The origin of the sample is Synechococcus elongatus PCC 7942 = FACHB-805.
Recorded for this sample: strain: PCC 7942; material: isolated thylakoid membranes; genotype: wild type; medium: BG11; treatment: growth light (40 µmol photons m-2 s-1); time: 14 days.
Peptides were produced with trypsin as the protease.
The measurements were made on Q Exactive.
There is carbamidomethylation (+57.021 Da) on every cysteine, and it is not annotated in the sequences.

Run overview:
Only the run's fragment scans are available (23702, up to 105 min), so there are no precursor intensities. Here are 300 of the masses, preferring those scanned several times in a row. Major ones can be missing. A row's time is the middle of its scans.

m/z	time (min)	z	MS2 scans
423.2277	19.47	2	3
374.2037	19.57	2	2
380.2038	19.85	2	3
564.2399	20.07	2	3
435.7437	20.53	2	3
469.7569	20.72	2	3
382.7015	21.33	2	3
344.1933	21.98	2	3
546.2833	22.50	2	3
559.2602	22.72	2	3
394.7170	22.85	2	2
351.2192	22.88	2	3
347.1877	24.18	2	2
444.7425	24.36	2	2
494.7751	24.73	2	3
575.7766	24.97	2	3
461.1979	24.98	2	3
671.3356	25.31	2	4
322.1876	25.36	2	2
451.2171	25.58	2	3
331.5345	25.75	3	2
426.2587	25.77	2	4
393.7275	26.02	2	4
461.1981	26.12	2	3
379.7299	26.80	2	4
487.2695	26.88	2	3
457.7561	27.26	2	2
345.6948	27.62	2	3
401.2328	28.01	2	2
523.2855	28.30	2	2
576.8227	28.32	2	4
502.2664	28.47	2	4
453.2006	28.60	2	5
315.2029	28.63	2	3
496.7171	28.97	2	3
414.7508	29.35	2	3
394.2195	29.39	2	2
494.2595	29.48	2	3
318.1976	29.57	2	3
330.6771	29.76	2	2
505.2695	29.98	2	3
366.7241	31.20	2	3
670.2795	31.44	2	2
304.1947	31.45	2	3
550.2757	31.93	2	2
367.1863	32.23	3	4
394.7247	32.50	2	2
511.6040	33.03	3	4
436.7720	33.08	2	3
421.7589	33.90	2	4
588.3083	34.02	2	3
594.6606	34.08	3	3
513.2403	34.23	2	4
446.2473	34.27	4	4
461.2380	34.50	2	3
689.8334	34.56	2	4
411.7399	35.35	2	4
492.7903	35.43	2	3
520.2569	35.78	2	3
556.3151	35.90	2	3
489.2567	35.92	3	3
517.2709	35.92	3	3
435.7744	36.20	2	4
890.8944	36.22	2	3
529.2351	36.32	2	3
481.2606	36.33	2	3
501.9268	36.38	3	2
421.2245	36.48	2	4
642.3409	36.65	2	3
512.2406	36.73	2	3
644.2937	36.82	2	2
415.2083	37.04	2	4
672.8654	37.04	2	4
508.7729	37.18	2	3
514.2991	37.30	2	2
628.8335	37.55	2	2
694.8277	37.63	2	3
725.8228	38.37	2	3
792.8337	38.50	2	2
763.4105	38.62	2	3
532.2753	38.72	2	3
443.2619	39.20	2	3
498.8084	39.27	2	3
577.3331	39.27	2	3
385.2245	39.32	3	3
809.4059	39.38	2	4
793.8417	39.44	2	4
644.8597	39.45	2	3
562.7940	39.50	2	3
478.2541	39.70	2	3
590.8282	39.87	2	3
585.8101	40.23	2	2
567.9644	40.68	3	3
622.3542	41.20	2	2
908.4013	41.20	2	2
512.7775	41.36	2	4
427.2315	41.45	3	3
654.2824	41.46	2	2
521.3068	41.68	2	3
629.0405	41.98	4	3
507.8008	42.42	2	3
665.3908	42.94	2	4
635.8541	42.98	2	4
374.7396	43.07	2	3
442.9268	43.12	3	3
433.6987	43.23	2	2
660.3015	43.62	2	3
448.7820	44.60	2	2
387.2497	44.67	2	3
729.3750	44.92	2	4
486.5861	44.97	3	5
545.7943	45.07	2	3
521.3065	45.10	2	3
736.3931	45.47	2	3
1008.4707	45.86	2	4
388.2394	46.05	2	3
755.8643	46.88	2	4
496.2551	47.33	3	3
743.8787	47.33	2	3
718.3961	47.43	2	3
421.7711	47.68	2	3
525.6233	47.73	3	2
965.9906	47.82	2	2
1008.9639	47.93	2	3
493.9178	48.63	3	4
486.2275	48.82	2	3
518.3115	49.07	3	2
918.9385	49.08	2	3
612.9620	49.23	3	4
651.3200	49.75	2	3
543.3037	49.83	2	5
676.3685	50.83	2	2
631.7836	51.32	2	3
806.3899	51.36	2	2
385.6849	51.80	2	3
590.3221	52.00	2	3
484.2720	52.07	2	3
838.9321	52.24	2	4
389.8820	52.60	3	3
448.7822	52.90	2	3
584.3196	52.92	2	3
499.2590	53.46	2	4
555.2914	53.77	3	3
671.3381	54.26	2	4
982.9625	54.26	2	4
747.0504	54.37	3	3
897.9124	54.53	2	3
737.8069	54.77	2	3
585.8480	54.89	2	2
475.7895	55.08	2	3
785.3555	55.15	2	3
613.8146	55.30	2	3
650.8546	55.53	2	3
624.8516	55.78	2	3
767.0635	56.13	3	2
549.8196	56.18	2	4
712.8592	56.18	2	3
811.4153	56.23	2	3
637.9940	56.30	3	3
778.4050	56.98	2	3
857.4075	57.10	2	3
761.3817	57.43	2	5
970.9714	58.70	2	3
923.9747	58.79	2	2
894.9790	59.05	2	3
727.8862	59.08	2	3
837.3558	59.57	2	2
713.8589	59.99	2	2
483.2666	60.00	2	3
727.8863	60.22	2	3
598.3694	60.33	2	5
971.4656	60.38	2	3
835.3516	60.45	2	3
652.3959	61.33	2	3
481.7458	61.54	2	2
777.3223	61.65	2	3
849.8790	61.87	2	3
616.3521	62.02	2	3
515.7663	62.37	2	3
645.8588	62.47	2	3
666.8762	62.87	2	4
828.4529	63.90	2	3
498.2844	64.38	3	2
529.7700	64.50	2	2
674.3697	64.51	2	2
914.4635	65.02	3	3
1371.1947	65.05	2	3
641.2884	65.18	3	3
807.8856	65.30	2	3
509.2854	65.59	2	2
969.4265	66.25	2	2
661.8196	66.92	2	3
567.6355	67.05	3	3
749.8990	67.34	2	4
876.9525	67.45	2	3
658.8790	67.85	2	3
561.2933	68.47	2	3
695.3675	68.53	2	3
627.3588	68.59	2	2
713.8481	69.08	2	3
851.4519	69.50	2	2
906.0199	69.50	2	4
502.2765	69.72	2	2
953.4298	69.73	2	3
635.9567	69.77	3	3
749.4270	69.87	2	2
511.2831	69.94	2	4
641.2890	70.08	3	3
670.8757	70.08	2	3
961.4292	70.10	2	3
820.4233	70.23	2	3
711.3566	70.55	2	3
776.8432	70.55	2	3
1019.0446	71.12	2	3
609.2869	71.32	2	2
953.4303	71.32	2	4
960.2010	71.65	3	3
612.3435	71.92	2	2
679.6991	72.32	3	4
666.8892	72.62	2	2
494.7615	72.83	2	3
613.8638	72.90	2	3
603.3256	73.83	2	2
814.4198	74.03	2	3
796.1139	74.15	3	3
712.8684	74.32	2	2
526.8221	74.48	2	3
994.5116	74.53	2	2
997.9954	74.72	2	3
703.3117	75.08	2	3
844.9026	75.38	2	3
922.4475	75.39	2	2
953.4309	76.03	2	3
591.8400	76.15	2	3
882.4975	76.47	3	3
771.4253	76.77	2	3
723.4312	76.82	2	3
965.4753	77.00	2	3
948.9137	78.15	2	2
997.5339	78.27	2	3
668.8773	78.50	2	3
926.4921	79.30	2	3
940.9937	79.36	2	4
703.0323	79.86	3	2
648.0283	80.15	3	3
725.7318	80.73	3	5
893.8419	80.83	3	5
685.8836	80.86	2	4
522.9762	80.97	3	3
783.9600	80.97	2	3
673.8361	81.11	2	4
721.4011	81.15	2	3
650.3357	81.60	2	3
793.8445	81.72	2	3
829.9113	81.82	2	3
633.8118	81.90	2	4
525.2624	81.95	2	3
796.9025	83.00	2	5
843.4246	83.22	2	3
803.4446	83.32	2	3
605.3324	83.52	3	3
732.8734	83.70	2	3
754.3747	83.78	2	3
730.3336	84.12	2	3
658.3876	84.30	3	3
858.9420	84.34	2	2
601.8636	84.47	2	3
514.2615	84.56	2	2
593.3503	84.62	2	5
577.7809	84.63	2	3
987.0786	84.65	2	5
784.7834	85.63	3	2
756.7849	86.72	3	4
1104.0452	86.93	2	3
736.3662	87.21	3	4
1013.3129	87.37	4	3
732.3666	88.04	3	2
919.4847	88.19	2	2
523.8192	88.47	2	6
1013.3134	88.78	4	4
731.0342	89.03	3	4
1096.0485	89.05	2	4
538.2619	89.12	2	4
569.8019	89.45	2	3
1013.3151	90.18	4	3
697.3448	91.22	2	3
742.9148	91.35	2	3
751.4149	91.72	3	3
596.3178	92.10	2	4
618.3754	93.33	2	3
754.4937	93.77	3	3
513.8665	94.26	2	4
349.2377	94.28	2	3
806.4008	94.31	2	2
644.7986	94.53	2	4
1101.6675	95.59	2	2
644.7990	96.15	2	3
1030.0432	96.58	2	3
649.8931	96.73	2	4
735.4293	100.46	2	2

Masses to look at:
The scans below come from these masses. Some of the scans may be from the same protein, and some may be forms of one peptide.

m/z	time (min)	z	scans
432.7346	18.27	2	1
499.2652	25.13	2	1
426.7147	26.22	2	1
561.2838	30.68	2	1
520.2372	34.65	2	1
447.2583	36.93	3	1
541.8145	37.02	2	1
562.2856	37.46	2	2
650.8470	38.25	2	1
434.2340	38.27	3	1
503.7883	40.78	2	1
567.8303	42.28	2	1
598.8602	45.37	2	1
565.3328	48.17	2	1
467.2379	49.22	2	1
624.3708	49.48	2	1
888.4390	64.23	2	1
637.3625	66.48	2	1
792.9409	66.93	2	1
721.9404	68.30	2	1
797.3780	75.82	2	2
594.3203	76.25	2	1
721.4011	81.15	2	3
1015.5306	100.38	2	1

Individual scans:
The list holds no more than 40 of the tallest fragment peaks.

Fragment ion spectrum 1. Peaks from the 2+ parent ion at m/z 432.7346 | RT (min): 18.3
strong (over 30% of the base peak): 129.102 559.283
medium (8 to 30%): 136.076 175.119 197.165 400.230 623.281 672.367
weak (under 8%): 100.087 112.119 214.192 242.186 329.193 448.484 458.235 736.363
Annotation: {"175.119": "y1", "214.192": "a2", "242.186": "b2", "329.193": "y3-CH4SO", "458.235": "y4-CH4SO", "559.283": "y5-CH4SO", "623.281": "y5", "672.367": "y6-CH4SO", "736.363": "y6"}
Best match: KITEAM[+15.9949]R
Match confidence: 99%

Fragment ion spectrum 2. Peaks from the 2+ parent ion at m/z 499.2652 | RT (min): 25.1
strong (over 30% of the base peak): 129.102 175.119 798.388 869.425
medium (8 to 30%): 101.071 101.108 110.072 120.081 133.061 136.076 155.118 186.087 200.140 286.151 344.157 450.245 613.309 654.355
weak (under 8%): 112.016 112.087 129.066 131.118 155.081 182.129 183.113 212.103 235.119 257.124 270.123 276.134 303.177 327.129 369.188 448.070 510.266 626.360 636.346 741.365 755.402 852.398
Annotation: {"101.071": "imm. Q", "101.108": "a1", "112.087": "imm. R-NH3", "120.081": "imm. F", "129.066": "internal-AG", "136.076": "imm. Y", "175.119": "y1", "182.129": "b2-H2O", "183.113": "b2-NH3", "186.087": "internal-GQ", "200.140": "b2", "257.124": "internal-AGQ", "276.134": "internal-FQ", "286.151": "y2-NH3", "303.177": "y2", "450.245": "y3", "613.309": "y4", "741.365": "y5", "798.388": "y6", "852.398": "y7-NH3", "869.425": "y7"}
Best match: KAGQYFQR
Match confidence: 99%

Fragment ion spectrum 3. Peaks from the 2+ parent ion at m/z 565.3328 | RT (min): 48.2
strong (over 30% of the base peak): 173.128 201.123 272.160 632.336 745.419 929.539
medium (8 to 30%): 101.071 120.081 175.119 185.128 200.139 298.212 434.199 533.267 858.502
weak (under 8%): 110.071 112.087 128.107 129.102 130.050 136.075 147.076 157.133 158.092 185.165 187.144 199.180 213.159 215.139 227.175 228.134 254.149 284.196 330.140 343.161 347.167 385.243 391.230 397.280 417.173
Annotation: {"112.087": "imm. R-NH3", "157.133": "internal-AL-CO", "158.092": "y1-NH3", "173.128": "a2", "175.119": "y1", "185.128": "internal-AL", "185.165": "internal-LV-CO", "199.180": "internal-LL-CO", "201.123": "b2", "213.159": "internal-LV", "227.175": "internal-LL", "254.149": "b3-H2O", "272.160": "b3", "284.196": "internal-VAL", "298.212": "internal-ALL", "330.140": "y3-NH3", "347.167": "y3", "385.243": "b4", "397.280": "internal-VALL", "417.173": "y4-NH3", "434.199": "y4", "533.267": "y5", "632.336": "y6", "745.419": "y7", "858.502": "y8", "929.539": "y9"}
Best match: TVALLVVSGDR
Match confidence: 99%

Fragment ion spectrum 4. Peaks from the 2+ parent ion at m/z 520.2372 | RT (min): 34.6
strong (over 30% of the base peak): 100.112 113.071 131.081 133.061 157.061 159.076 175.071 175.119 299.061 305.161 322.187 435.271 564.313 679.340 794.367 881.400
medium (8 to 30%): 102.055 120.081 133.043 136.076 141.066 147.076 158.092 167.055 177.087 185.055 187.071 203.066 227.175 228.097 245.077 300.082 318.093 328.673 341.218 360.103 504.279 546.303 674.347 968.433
Annotation: {"102.055": "imm. E", "120.081": "imm. F", "131.081": "a2", "141.066": "b2-H2O", "147.076": "internal-SS-CO", "157.061": "internal-SS-H2O", "158.092": "y1-NH3", "159.076": "b2", "175.071": "internal-SS", "175.119": "y1", "185.055": "internal-SD-H2O", "203.066": "internal-SD", "228.097": "b3-H2O", "245.077": "internal-DE", "300.082": "internal-SDD-H2O", "305.161": "y2-NH3", "318.093": "internal-SDD", "322.187": "y2", "360.103": "internal-DDE", "435.271": "y3", "546.303": "y4-H2O", "564.313": "y4", "679.340": "y5", "794.367": "y6", "881.400": "y7", "968.433": "y8"}
Best match: ASSDDEIFR
Match confidence: 99%

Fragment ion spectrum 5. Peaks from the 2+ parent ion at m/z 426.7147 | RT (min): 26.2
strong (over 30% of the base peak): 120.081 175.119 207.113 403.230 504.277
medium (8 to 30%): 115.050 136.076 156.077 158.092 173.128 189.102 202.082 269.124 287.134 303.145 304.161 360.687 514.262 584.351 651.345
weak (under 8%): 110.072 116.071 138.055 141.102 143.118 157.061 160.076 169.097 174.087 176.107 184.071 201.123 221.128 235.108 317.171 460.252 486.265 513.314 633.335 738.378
Annotation: {"115.050": "b2", "120.081": "imm. F", "158.092": "y1-NH3", "173.128": "internal-TV-CO", "174.087": "a3", "175.119": "y1", "184.071": "b3-H2O", "201.123": "internal-TV", "202.082": "b3", "207.113": "internal-SF-CO", "235.108": "internal-SF", "287.134": "y2-NH3", "304.161": "y2", "317.171": "y5-H2O(2+)", "360.687": "y6-H2O(2+)", "403.230": "y3", "486.265": "y4-H2O", "504.277": "y4", "633.335": "y5-H2O", "651.345": "y5", "738.378": "y6"}
Best match: GGSFTVER
Match confidence: 99%

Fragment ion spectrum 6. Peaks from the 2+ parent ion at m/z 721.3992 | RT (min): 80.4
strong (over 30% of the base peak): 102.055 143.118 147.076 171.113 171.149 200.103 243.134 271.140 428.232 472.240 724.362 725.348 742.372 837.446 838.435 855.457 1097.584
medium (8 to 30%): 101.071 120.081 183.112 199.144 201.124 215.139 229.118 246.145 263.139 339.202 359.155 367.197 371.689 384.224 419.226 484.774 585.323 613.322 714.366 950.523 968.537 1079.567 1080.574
Annotation: {"101.071": "a1", "102.055": "imm. E", "143.118": "internal-VA-CO", "147.076": "y2", "171.113": "internal-VA", "171.149": "internal-VV-CO", "199.144": "internal-VV", "200.103": "b2", "201.124": "internal-EV-CO", "215.139": "internal-IT", "229.118": "internal-EV", "243.134": "internal-EL", "246.145": "y3", "271.140": "b3", "359.155": "internal-TQE", "367.197": "b4-NH3", "384.224": "b4", "472.240": "internal-ITQE", "724.362": "b7-H2O", "725.348": "b7-NH3", "742.372": "b7", "837.446": "b8-H2O", "838.435": "b8-NH3", "855.457": "b8", "950.523": "b9-H2O", "968.537": "b9", "1079.567": "b10-H2O", "1097.584": "b10"}
Best match: QAAITQELLEVVAG
Match confidence: 99%

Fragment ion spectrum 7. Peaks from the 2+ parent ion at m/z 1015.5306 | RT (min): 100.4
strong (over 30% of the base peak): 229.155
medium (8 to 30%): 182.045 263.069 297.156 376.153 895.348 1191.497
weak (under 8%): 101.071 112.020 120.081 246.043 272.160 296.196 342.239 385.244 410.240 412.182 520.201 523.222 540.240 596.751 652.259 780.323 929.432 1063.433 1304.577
Annotation: {"101.071": "imm. Q", "120.081": "imm. F", "229.155": "y2", "263.069": "b2", "272.160": "internal-LSA", "297.156": "internal-PAQ", "342.239": "y3", "376.153": "b3", "385.244": "internal-ILSA", "410.240": "internal-PAQI", "412.182": "internal-QDPA", "520.201": "internal-FEQD", "523.222": "b4", "652.259": "b5", "780.323": "b6", "895.348": "b7", "1063.433": "b9", "1191.497": "b10", "1304.577": "b11"}
Best match: DM[+15.9949]IFEQDPAQILSALLPL
Match confidence: 99%

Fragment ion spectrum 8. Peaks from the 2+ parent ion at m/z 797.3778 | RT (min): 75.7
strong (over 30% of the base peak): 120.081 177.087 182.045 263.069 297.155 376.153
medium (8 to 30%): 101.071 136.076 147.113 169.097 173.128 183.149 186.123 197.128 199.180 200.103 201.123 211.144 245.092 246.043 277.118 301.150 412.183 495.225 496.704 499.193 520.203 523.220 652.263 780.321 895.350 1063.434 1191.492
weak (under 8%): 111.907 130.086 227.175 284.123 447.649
Relative to scan 7, the neutral mass is about 436.31 Da lighter. The peaks in common include that scan's b2, b3, b4, b5, b6, b7, b9 and b10.
Annotation: {"101.071": "imm. Q", "120.081": "imm. F", "169.097": "internal-PA", "173.128": "internal-LS-CO", "177.087": "y2", "199.180": "internal-IL-CO", "200.103": "internal-AQ", "201.123": "internal-LS", "227.175": "internal-IL", "263.069": "b2", "277.118": "internal-FE", "284.123": "internal-DPA", "297.155": "internal-PAQ", "376.153": "b3", "412.183": "internal-QDPA", "495.225": "a4", "520.203": "internal-FEQD", "523.220": "b4", "652.263": "b5", "780.321": "b6", "895.350": "b7", "1063.434": "b9", "1191.492": "b10"}
Best match: DM[+15.9949]IFEQDPAQILSA
Match confidence: 99%

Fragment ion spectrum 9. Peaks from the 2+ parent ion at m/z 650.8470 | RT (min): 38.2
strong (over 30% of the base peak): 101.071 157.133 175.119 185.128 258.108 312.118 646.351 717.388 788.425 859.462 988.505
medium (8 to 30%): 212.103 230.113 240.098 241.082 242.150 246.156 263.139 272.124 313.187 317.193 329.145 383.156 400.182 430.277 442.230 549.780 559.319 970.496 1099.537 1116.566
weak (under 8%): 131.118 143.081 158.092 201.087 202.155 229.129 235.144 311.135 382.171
Annotation: {"101.071": "imm. Q", "143.081": "internal-AA", "157.133": "a2", "158.092": "y1-NH3", "175.119": "y1", "185.128": "b2", "201.087": "internal-EA", "212.103": "internal-AAS-H2O", "229.129": "y2-NH3", "230.113": "internal-AAS", "240.098": "internal-QE-H2O", "242.150": "internal-LQ", "246.156": "y2", "258.108": "internal-QE", "272.124": "internal-EAA", "311.135": "internal-QEA-H2O", "313.187": "b3", "317.193": "y3", "329.145": "internal-QEA", "400.182": "internal-QEAA", "430.277": "y4", "442.230": "b4", "549.780": "y11-H2O(2+)", "559.319": "y5", "646.351": "y6", "717.388": "y7", "788.425": "y8", "859.462": "y9", "970.496": "y10-H2O", "988.505": "y10", "1099.537": "y11-NH3", "1116.566": "y11"}
Best match: ALQEAAASELAAR
Match confidence: 99%

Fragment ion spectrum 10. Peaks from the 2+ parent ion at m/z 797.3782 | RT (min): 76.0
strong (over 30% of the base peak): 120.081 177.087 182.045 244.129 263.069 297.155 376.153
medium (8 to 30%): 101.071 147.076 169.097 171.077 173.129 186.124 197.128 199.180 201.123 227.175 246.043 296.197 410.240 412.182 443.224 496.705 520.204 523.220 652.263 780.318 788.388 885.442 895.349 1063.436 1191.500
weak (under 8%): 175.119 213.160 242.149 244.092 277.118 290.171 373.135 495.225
Same precursor as scan 8 and at about the same time. Shared peaks include scan 8's b3, b4, b5, b6, b7, b9, b10 and y2.
Annotation: {"101.071": "imm. Q", "120.081": "imm. F", "169.097": "internal-PA", "173.129": "internal-LS-CO", "177.087": "y2", "199.180": "internal-IL-CO", "201.123": "internal-LS", "227.175": "internal-IL", "242.149": "internal-QI", "244.092": "internal-QD", "263.069": "b2", "277.118": "internal-FE", "290.171": "y3", "297.155": "internal-PAQ", "373.135": "internal-EQD", "376.153": "b3", "410.240": "internal-PAQI", "412.182": "internal-QDPA", "495.225": "a4", "520.204": "internal-FEQD", "523.220": "b4", "652.263": "b5", "780.318": "b6", "895.349": "b7", "1063.436": "b9", "1191.500": "b10"}
Best match: DM[+15.9949]IFEQDPAQILSA
Match confidence: 99%

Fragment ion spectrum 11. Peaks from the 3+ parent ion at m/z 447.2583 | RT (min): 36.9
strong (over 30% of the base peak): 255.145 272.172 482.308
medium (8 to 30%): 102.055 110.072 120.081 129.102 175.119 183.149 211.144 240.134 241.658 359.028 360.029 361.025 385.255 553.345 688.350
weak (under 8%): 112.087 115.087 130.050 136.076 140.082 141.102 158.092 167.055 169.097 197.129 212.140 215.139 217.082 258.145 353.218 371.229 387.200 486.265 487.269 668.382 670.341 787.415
Annotation: {"102.055": "a1", "112.087": "imm. R-NH3", "141.102": "internal-AP-CO", "158.092": "y1-NH3", "169.097": "internal-AP", "175.119": "y1", "183.149": "internal-PL-CO", "197.129": "internal-LT-H2O", "211.144": "internal-PL", "215.139": "internal-LT", "217.082": "internal-SE", "240.134": "b2-H2O", "241.658": "y4(2+)", "255.145": "y2-NH3", "258.145": "b2", "272.172": "y2", "353.218": "b3-H2O", "371.229": "b3", "385.255": "y3", "482.308": "y4", "553.345": "y5", "670.341": "b6-H2O", "688.350": "b6", "787.415": "b7"}
Best match: EKLTSEVAPLPR
Match confidence: 99%

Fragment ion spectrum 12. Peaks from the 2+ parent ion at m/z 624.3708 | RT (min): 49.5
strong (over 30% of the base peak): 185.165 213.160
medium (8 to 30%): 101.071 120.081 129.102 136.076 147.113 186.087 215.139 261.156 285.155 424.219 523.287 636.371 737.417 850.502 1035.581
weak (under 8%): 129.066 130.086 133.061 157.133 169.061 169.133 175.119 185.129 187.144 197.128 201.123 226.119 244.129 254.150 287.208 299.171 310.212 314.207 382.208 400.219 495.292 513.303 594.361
Annotation: {"101.071": "imm. Q", "129.102": "y1-H2O", "130.086": "y1-NH3", "136.076": "imm. Y", "147.113": "y1", "185.165": "a2", "186.087": "internal-GQ", "187.144": "internal-LT-CO", "197.128": "internal-LT-H2O", "213.160": "b2", "215.139": "internal-LT", "244.129": "y2-NH3", "261.156": "y2", "285.155": "internal-VGQ", "299.171": "internal-GQL", "314.207": "internal-TLV", "400.219": "internal-GQLT", "424.219": "y3", "523.287": "y4", "594.361": "b6-H2O", "636.371": "y5", "737.417": "y6", "850.502": "y7", "1035.581": "y9"}
Best match: LVGQLTLVYNK
Match confidence: 99%

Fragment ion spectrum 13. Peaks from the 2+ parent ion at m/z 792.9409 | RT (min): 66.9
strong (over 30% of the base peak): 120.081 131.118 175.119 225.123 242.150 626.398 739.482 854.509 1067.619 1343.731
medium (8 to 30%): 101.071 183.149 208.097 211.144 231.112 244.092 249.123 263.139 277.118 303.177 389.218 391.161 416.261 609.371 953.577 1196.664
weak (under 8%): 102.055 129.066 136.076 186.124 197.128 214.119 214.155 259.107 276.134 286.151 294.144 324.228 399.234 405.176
Annotation: {"101.071": "imm. Q", "102.055": "imm. E", "120.081": "imm. F", "175.119": "y1", "183.149": "internal-LP-CO", "186.124": "internal-NV-CO", "211.144": "internal-LP", "214.119": "internal-NV", "214.155": "a2", "225.123": "b2-NH3", "242.150": "b2", "244.092": "internal-EN", "249.123": "internal-FE-CO", "259.107": "internal-FE-H2O", "276.134": "internal-QF", "277.118": "internal-FE", "286.151": "y2-NH3", "303.177": "y2", "324.228": "internal-LPL", "389.218": "b3", "391.161": "internal-FEN", "399.234": "y3-NH3", "405.176": "internal-QFE", "416.261": "y3", "609.371": "y5-NH3", "626.398": "y5", "739.482": "y6", "854.509": "y7", "953.577": "y8", "1067.619": "y9", "1196.664": "y10", "1343.731": "y11"}
Best match: LQFENVDLPLLQR
Match confidence: 99%

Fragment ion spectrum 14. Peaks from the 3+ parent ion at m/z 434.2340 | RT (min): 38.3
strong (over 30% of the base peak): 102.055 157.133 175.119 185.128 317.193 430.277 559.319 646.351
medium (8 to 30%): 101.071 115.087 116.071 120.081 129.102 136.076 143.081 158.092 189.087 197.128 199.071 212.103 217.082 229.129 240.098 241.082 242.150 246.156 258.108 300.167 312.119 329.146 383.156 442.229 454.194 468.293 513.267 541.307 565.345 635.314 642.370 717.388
The same neutral mass as scan 9, in a different charge state and at about the same time. Shared peaks include scan 9's b4, y1, y2, y3, y4, y5, y6 and y7.
Annotation: {"101.071": "imm. Q", "102.055": "imm. E", "115.087": "internal-AA-CO", "143.081": "internal-AA", "157.133": "a2", "158.092": "y1-NH3", "175.119": "y1", "185.128": "b2", "189.087": "internal-SE-CO", "199.071": "internal-SE-H2O", "217.082": "internal-SE", "229.129": "y2-NH3", "240.098": "internal-QE-H2O", "242.150": "internal-LQ", "246.156": "y2", "258.108": "internal-QE", "300.167": "y3-NH3", "317.193": "y3", "329.146": "internal-QEA", "430.277": "y4", "442.229": "b4", "513.267": "b5", "541.307": "y5-H2O", "559.319": "y5", "646.351": "y6", "717.388": "y7"}
Best match: ALQEAAASELAAR
Match confidence: 99%

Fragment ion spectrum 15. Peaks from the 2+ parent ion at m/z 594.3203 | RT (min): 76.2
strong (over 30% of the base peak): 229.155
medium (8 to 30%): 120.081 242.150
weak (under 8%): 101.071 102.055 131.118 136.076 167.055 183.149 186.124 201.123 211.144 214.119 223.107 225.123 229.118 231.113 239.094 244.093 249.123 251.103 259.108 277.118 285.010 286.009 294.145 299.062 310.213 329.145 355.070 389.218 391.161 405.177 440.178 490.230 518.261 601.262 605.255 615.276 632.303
Relative to scan 13, the neutral mass is about 397.24 Da lighter. Shared peaks include scan 13's b2 and b3. Moved by the same mass: that scan's y5 to 229.155 (y2 here).
Annotation: {"101.071": "imm. Q", "102.055": "imm. E", "120.081": "imm. F", "186.124": "internal-NV-CO", "201.123": "internal-DL-CO", "211.144": "y2-H2O", "214.119": "internal-NV", "225.123": "b2-NH3", "229.118": "internal-DL", "229.155": "y2", "242.150": "b2", "244.093": "internal-EN", "249.123": "internal-FE-CO", "259.108": "internal-FE-H2O", "277.118": "internal-FE", "329.145": "internal-NVD", "389.218": "b3", "391.161": "internal-FEN", "405.177": "internal-QFE", "490.230": "internal-FENV", "518.261": "b4", "615.276": "b5-NH3", "632.303": "b5"}
Best match: LQFENVDLPL
Match confidence: 99%

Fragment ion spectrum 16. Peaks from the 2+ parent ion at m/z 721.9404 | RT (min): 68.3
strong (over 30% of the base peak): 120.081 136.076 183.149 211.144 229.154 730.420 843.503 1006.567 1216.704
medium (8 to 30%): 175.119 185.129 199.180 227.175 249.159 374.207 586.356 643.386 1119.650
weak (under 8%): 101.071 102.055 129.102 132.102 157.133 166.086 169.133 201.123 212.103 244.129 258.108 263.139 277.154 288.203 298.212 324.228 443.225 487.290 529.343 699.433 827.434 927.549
Annotation: {"101.071": "imm. Q", "136.076": "imm. Y", "175.119": "y1", "183.149": "internal-LP-CO", "199.180": "a2", "201.123": "internal-LS", "211.144": "internal-LP", "227.175": "b2", "249.159": "internal-LY-CO", "277.154": "internal-LY", "288.203": "y2", "324.228": "b3", "374.207": "internal-PLY", "443.225": "internal-LSNQ", "487.290": "internal-LPLY", "529.343": "y4", "643.386": "y5", "730.420": "y6", "843.503": "y7", "1006.567": "y8", "1119.650": "y9", "1216.704": "y10"}
Best match: LLPLYLSNQLLR
Match confidence: 99%

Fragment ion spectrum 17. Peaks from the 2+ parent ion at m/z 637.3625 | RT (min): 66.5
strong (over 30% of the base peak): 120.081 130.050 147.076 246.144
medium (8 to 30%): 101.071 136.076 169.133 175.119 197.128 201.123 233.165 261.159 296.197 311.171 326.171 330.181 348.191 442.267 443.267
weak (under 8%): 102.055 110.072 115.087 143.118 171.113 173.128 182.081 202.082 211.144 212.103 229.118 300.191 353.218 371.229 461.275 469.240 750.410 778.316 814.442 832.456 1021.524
Annotation: {"101.071": "imm. Q", "120.081": "imm. F", "130.050": "y1-NH3", "143.118": "internal-VA-CO", "147.076": "y1", "169.133": "internal-PV-CO", "171.113": "internal-VA", "173.128": "internal-LS-CO", "197.128": "internal-PV", "201.123": "internal-LS", "202.082": "internal-SN", "212.103": "internal-NP", "229.118": "y2-NH3", "233.165": "a2", "246.144": "y2", "261.159": "b2", "296.197": "internal-PVV", "300.191": "internal-SLV", "311.171": "internal-NPV", "330.181": "b3-H2O", "348.191": "b3", "371.229": "internal-SLVA", "442.267": "y4", "443.267": "b4-H2O", "461.275": "b4", "814.442": "b8-H2O", "832.456": "b8"}
Best match: FLSLVASNPVVQ
Match confidence: 99%

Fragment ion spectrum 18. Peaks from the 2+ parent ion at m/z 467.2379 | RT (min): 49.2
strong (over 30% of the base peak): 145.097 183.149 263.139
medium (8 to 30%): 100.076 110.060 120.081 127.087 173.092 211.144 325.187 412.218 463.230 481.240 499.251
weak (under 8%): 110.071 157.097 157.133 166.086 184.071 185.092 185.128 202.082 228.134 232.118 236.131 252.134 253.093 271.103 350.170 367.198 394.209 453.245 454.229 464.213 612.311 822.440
Annotation: nothing assigned
Best match: no confident match

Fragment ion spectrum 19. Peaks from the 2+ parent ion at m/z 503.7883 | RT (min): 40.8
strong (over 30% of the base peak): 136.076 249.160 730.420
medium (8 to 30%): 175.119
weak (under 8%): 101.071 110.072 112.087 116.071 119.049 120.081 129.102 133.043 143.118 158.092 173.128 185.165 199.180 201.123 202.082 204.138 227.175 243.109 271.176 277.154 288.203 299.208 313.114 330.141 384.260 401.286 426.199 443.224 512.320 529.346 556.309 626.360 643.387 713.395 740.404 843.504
Relative to scan 16, this peptide measures about 436.30 Da lighter. Recurring here: that scan's y1, y2, y4, y5, y6 and y7.
Annotation: {"101.071": "imm. Q", "112.087": "imm. R-NH3", "136.076": "imm. Y", "158.092": "y1-NH3", "173.128": "internal-LS-CO", "175.119": "y1", "199.180": "internal-LL-CO", "201.123": "internal-LS", "202.082": "internal-SN", "227.175": "internal-LL", "243.109": "internal-NQ", "249.160": "a2", "271.176": "y2-NH3", "277.154": "b2", "288.203": "y2", "330.141": "internal-SNQ", "384.260": "y3-NH3", "401.286": "y3", "443.224": "internal-LSNQ", "512.320": "y4-NH3", "529.346": "y4", "626.360": "y5-NH3", "643.387": "y5", "713.395": "y6-NH3", "730.420": "y6", "843.504": "y7"}
Best match: YLSNQLLR
Match confidence: 99%

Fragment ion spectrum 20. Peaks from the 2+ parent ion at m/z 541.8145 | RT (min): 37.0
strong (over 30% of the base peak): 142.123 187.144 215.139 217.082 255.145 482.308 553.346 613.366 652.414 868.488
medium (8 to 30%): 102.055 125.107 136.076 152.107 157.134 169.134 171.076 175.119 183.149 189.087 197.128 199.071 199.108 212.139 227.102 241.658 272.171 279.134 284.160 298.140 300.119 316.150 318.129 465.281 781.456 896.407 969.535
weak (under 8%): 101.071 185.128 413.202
Relative to scan 11, this peptide measures about 257.14 Da lighter. The peaks in common include scan 11's y1, y2, y4 and y5.
Annotation: {"102.055": "imm. E", "171.076": "internal-TS-H2O", "175.119": "y1", "187.144": "a2", "189.087": "internal-TS", "197.128": "b2-H2O", "199.071": "internal-SE-H2O", "215.139": "b2", "217.082": "internal-SE", "255.145": "y2-NH3", "272.171": "y2", "284.160": "b3-H2O", "298.140": "internal-SEV-H2O", "300.119": "internal-TSE-H2O", "316.150": "internal-SEV", "318.129": "internal-TSE", "413.202": "b4-H2O", "465.281": "y4-NH3", "482.308": "y4", "553.346": "y5", "652.414": "y6", "781.456": "y7", "868.488": "y8", "969.535": "y9"}
Best match: LTSEVAPLPR
Match confidence: 99%

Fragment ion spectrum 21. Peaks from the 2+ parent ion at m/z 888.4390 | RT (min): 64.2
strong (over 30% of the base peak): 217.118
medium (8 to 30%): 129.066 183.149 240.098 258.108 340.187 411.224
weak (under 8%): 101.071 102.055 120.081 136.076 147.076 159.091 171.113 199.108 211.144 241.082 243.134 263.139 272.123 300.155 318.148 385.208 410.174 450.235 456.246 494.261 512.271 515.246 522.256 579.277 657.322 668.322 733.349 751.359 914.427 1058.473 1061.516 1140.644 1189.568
Annotation: {"101.071": "imm. Q", "102.055": "a1", "136.076": "imm. Y", "171.113": "internal-GL", "183.149": "internal-PI-CO", "199.108": "y2-H2O", "211.144": "internal-PI", "217.118": "y2", "240.098": "b2-H2O", "241.082": "b2-NH3", "243.134": "internal-IE", "258.108": "b2", "300.155": "internal-GLE", "340.187": "internal-PIE", "411.224": "internal-PIEA", "450.235": "b4-H2O", "512.271": "internal-PIEAT", "579.277": "b5-H2O", "668.322": "b6", "751.359": "b7-H2O", "914.427": "b8-H2O", "1058.473": "b10-H2O", "1189.568": "b11"}
Best match: EQPIEATYSGLEQIPT
Match confidence: 90%

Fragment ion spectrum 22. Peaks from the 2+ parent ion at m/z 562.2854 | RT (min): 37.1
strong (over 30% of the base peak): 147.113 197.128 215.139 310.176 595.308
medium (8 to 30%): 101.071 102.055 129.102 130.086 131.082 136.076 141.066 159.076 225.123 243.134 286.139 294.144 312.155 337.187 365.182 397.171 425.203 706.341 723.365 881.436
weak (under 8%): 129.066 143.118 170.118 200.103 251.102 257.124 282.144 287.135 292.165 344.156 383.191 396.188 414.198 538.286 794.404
Annotation: {"101.071": "imm. Q", "102.055": "a1", "129.102": "y1-H2O", "130.086": "y1-NH3", "131.082": "internal-SA-CO", "136.076": "imm. Y", "141.066": "internal-SA-H2O", "147.113": "y1", "159.076": "internal-SA", "200.103": "internal-AQ", "215.139": "a2", "225.123": "b2-H2O", "243.134": "b2", "257.124": "internal-AQG", "286.139": "internal-GLD", "287.135": "internal-SAQ", "292.165": "y2-H2O", "310.176": "y2", "312.155": "b3-H2O", "344.156": "internal-SAQG", "383.191": "b4-H2O", "414.198": "internal-QGLD", "425.203": "y3", "538.286": "y4", "595.308": "y5", "706.341": "y6-NH3", "723.365": "y6", "794.404": "y7", "881.436": "y8"}
Best match: ELSAQGLDYK
Match confidence: 99%

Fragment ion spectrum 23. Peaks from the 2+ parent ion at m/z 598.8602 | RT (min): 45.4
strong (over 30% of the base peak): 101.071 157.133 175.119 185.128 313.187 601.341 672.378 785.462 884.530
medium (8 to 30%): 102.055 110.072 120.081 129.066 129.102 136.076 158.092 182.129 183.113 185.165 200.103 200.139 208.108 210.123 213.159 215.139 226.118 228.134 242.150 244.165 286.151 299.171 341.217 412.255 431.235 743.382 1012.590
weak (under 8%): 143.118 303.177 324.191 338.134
Annotation: {"101.071": "imm. Q", "129.066": "internal-AG", "157.133": "a2", "158.092": "y1-NH3", "175.119": "y1", "185.128": "b2", "185.165": "internal-VL-CO", "200.103": "internal-AQ", "200.139": "internal-QV-CO", "213.159": "internal-VL", "228.134": "internal-QV", "242.150": "internal-LQ", "286.151": "y2-NH3", "299.171": "internal-AQV", "303.177": "y2", "313.187": "b3", "341.217": "internal-QVL", "412.255": "b4", "431.235": "y3", "601.341": "y5", "672.378": "y6", "785.462": "y7", "884.530": "y8", "1012.590": "y9"}
Best match: LAQVLAGLQQR
Match confidence: 99%

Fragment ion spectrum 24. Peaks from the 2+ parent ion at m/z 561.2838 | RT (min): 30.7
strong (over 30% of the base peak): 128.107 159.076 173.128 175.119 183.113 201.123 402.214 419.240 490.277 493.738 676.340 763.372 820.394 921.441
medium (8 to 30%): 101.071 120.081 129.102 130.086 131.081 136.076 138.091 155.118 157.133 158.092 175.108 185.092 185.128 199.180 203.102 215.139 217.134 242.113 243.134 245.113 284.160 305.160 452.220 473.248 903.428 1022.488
Annotation: {"120.081": "imm. F", "131.081": "internal-TG-CO", "158.092": "y1-NH3", "159.076": "internal-TG", "173.128": "a2", "175.108": "internal-TT-CO", "175.119": "y1", "183.113": "b2-H2O", "185.092": "internal-TT-H2O", "201.123": "b2", "203.102": "internal-TT", "284.160": "b3-H2O", "305.160": "y2-NH3", "402.214": "y3-NH3", "419.240": "y3", "452.220": "y9-H2O(2+)", "473.248": "y4-NH3", "490.277": "y4", "676.340": "y6", "763.372": "y7", "820.394": "y8", "903.428": "y9-H2O", "921.441": "y9", "1022.488": "y10"}
Best match: VTTGSDAAPFR
Match confidence: 99%

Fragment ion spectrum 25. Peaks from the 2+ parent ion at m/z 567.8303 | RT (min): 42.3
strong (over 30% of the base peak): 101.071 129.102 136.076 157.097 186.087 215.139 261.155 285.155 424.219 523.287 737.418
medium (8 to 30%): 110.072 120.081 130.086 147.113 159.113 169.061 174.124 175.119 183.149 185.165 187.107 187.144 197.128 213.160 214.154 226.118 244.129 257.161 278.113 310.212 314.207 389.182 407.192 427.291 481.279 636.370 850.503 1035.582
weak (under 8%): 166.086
Relative to scan 12, this peptide measures about 113.08 Da lighter. Recurring here: that scan's y1, y2, y3, y4, y5, y6, y7 and y9.
Annotation: {"101.071": "imm. Q", "129.102": "a2", "130.086": "y1-NH3", "136.076": "imm. Y", "147.113": "y1", "157.097": "b2", "185.165": "internal-LV-CO", "186.087": "internal-GQ", "187.144": "internal-LT-CO", "197.128": "internal-LT-H2O", "213.160": "internal-LV", "215.139": "internal-LT", "244.129": "y2-NH3", "257.161": "a3", "261.155": "y2", "278.113": "internal-YN", "285.155": "b3", "314.207": "internal-TLV", "407.192": "y3-NH3", "424.219": "y3", "427.291": "internal-LTLV", "481.279": "b5-H2O", "523.287": "y4", "636.370": "y5", "737.418": "y6", "850.503": "y7", "1035.582": "y9"}
Best match: VGQLTLVYNK
Match confidence: 99%

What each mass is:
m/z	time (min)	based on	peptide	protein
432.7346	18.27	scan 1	KITEAM[+15.9949]R	atpG
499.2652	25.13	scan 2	KAGQYFQR	atpG
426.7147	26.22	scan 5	GGSFTVER	atpG
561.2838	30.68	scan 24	VTTGSDAAPFR	EfeO-type cupredoxin-like domain-containing protein (Q31MX0)
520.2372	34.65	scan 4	ASSDDEIFR	atpG
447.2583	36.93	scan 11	EKLTSEVAPLPR	atpG
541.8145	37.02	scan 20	LTSEVAPLPR	atpG
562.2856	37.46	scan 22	ELSAQGLDYK	atpG
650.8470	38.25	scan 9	ALQEAAASELAAR	atpG
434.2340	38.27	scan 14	ALQEAAASELAAR	atpG
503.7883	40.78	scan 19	YLSNQLLR	atpG
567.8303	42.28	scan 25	VGQLTLVYNK	atpG
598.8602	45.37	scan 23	LAQVLAGLQQR	atpG
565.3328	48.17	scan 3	TVALLVVSGDR	atpG
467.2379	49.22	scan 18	no label	-
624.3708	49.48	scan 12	LVGQLTLVYNK	atpG
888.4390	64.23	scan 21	EQPIEATYSGLEQIPT	atpG
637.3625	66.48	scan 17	FLSLVASNPVVQ	atpG
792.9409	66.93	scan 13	LQFENVDLPLLQR	atpG
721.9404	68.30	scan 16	LLPLYLSNQLLR	atpG
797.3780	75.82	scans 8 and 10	DM[+15.9949]IFEQDPAQILSA	atpG
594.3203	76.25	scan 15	LQFENVDLPL	atpG
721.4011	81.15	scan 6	QAAITQELLEVVAG	atpG
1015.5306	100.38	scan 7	DM[+15.9949]IFEQDPAQILSALLPL	atpG

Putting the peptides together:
- Scans 1, 2, 3, 4, 5, 6, 7, 8, 9, 10, 11, 12, 13, 14, 15, 16, 17, 19, 20, 21, 22, 23 and 25: 21 peptides of ATP synthase gamma chain (atpG, Q31RF0). These scans cover residues 19-25, 49-72, 77-87, 107-116, 123-130, 132-147, 177-188, 199-207, 212-270, 284-294 and 297-310 of its 316 residues.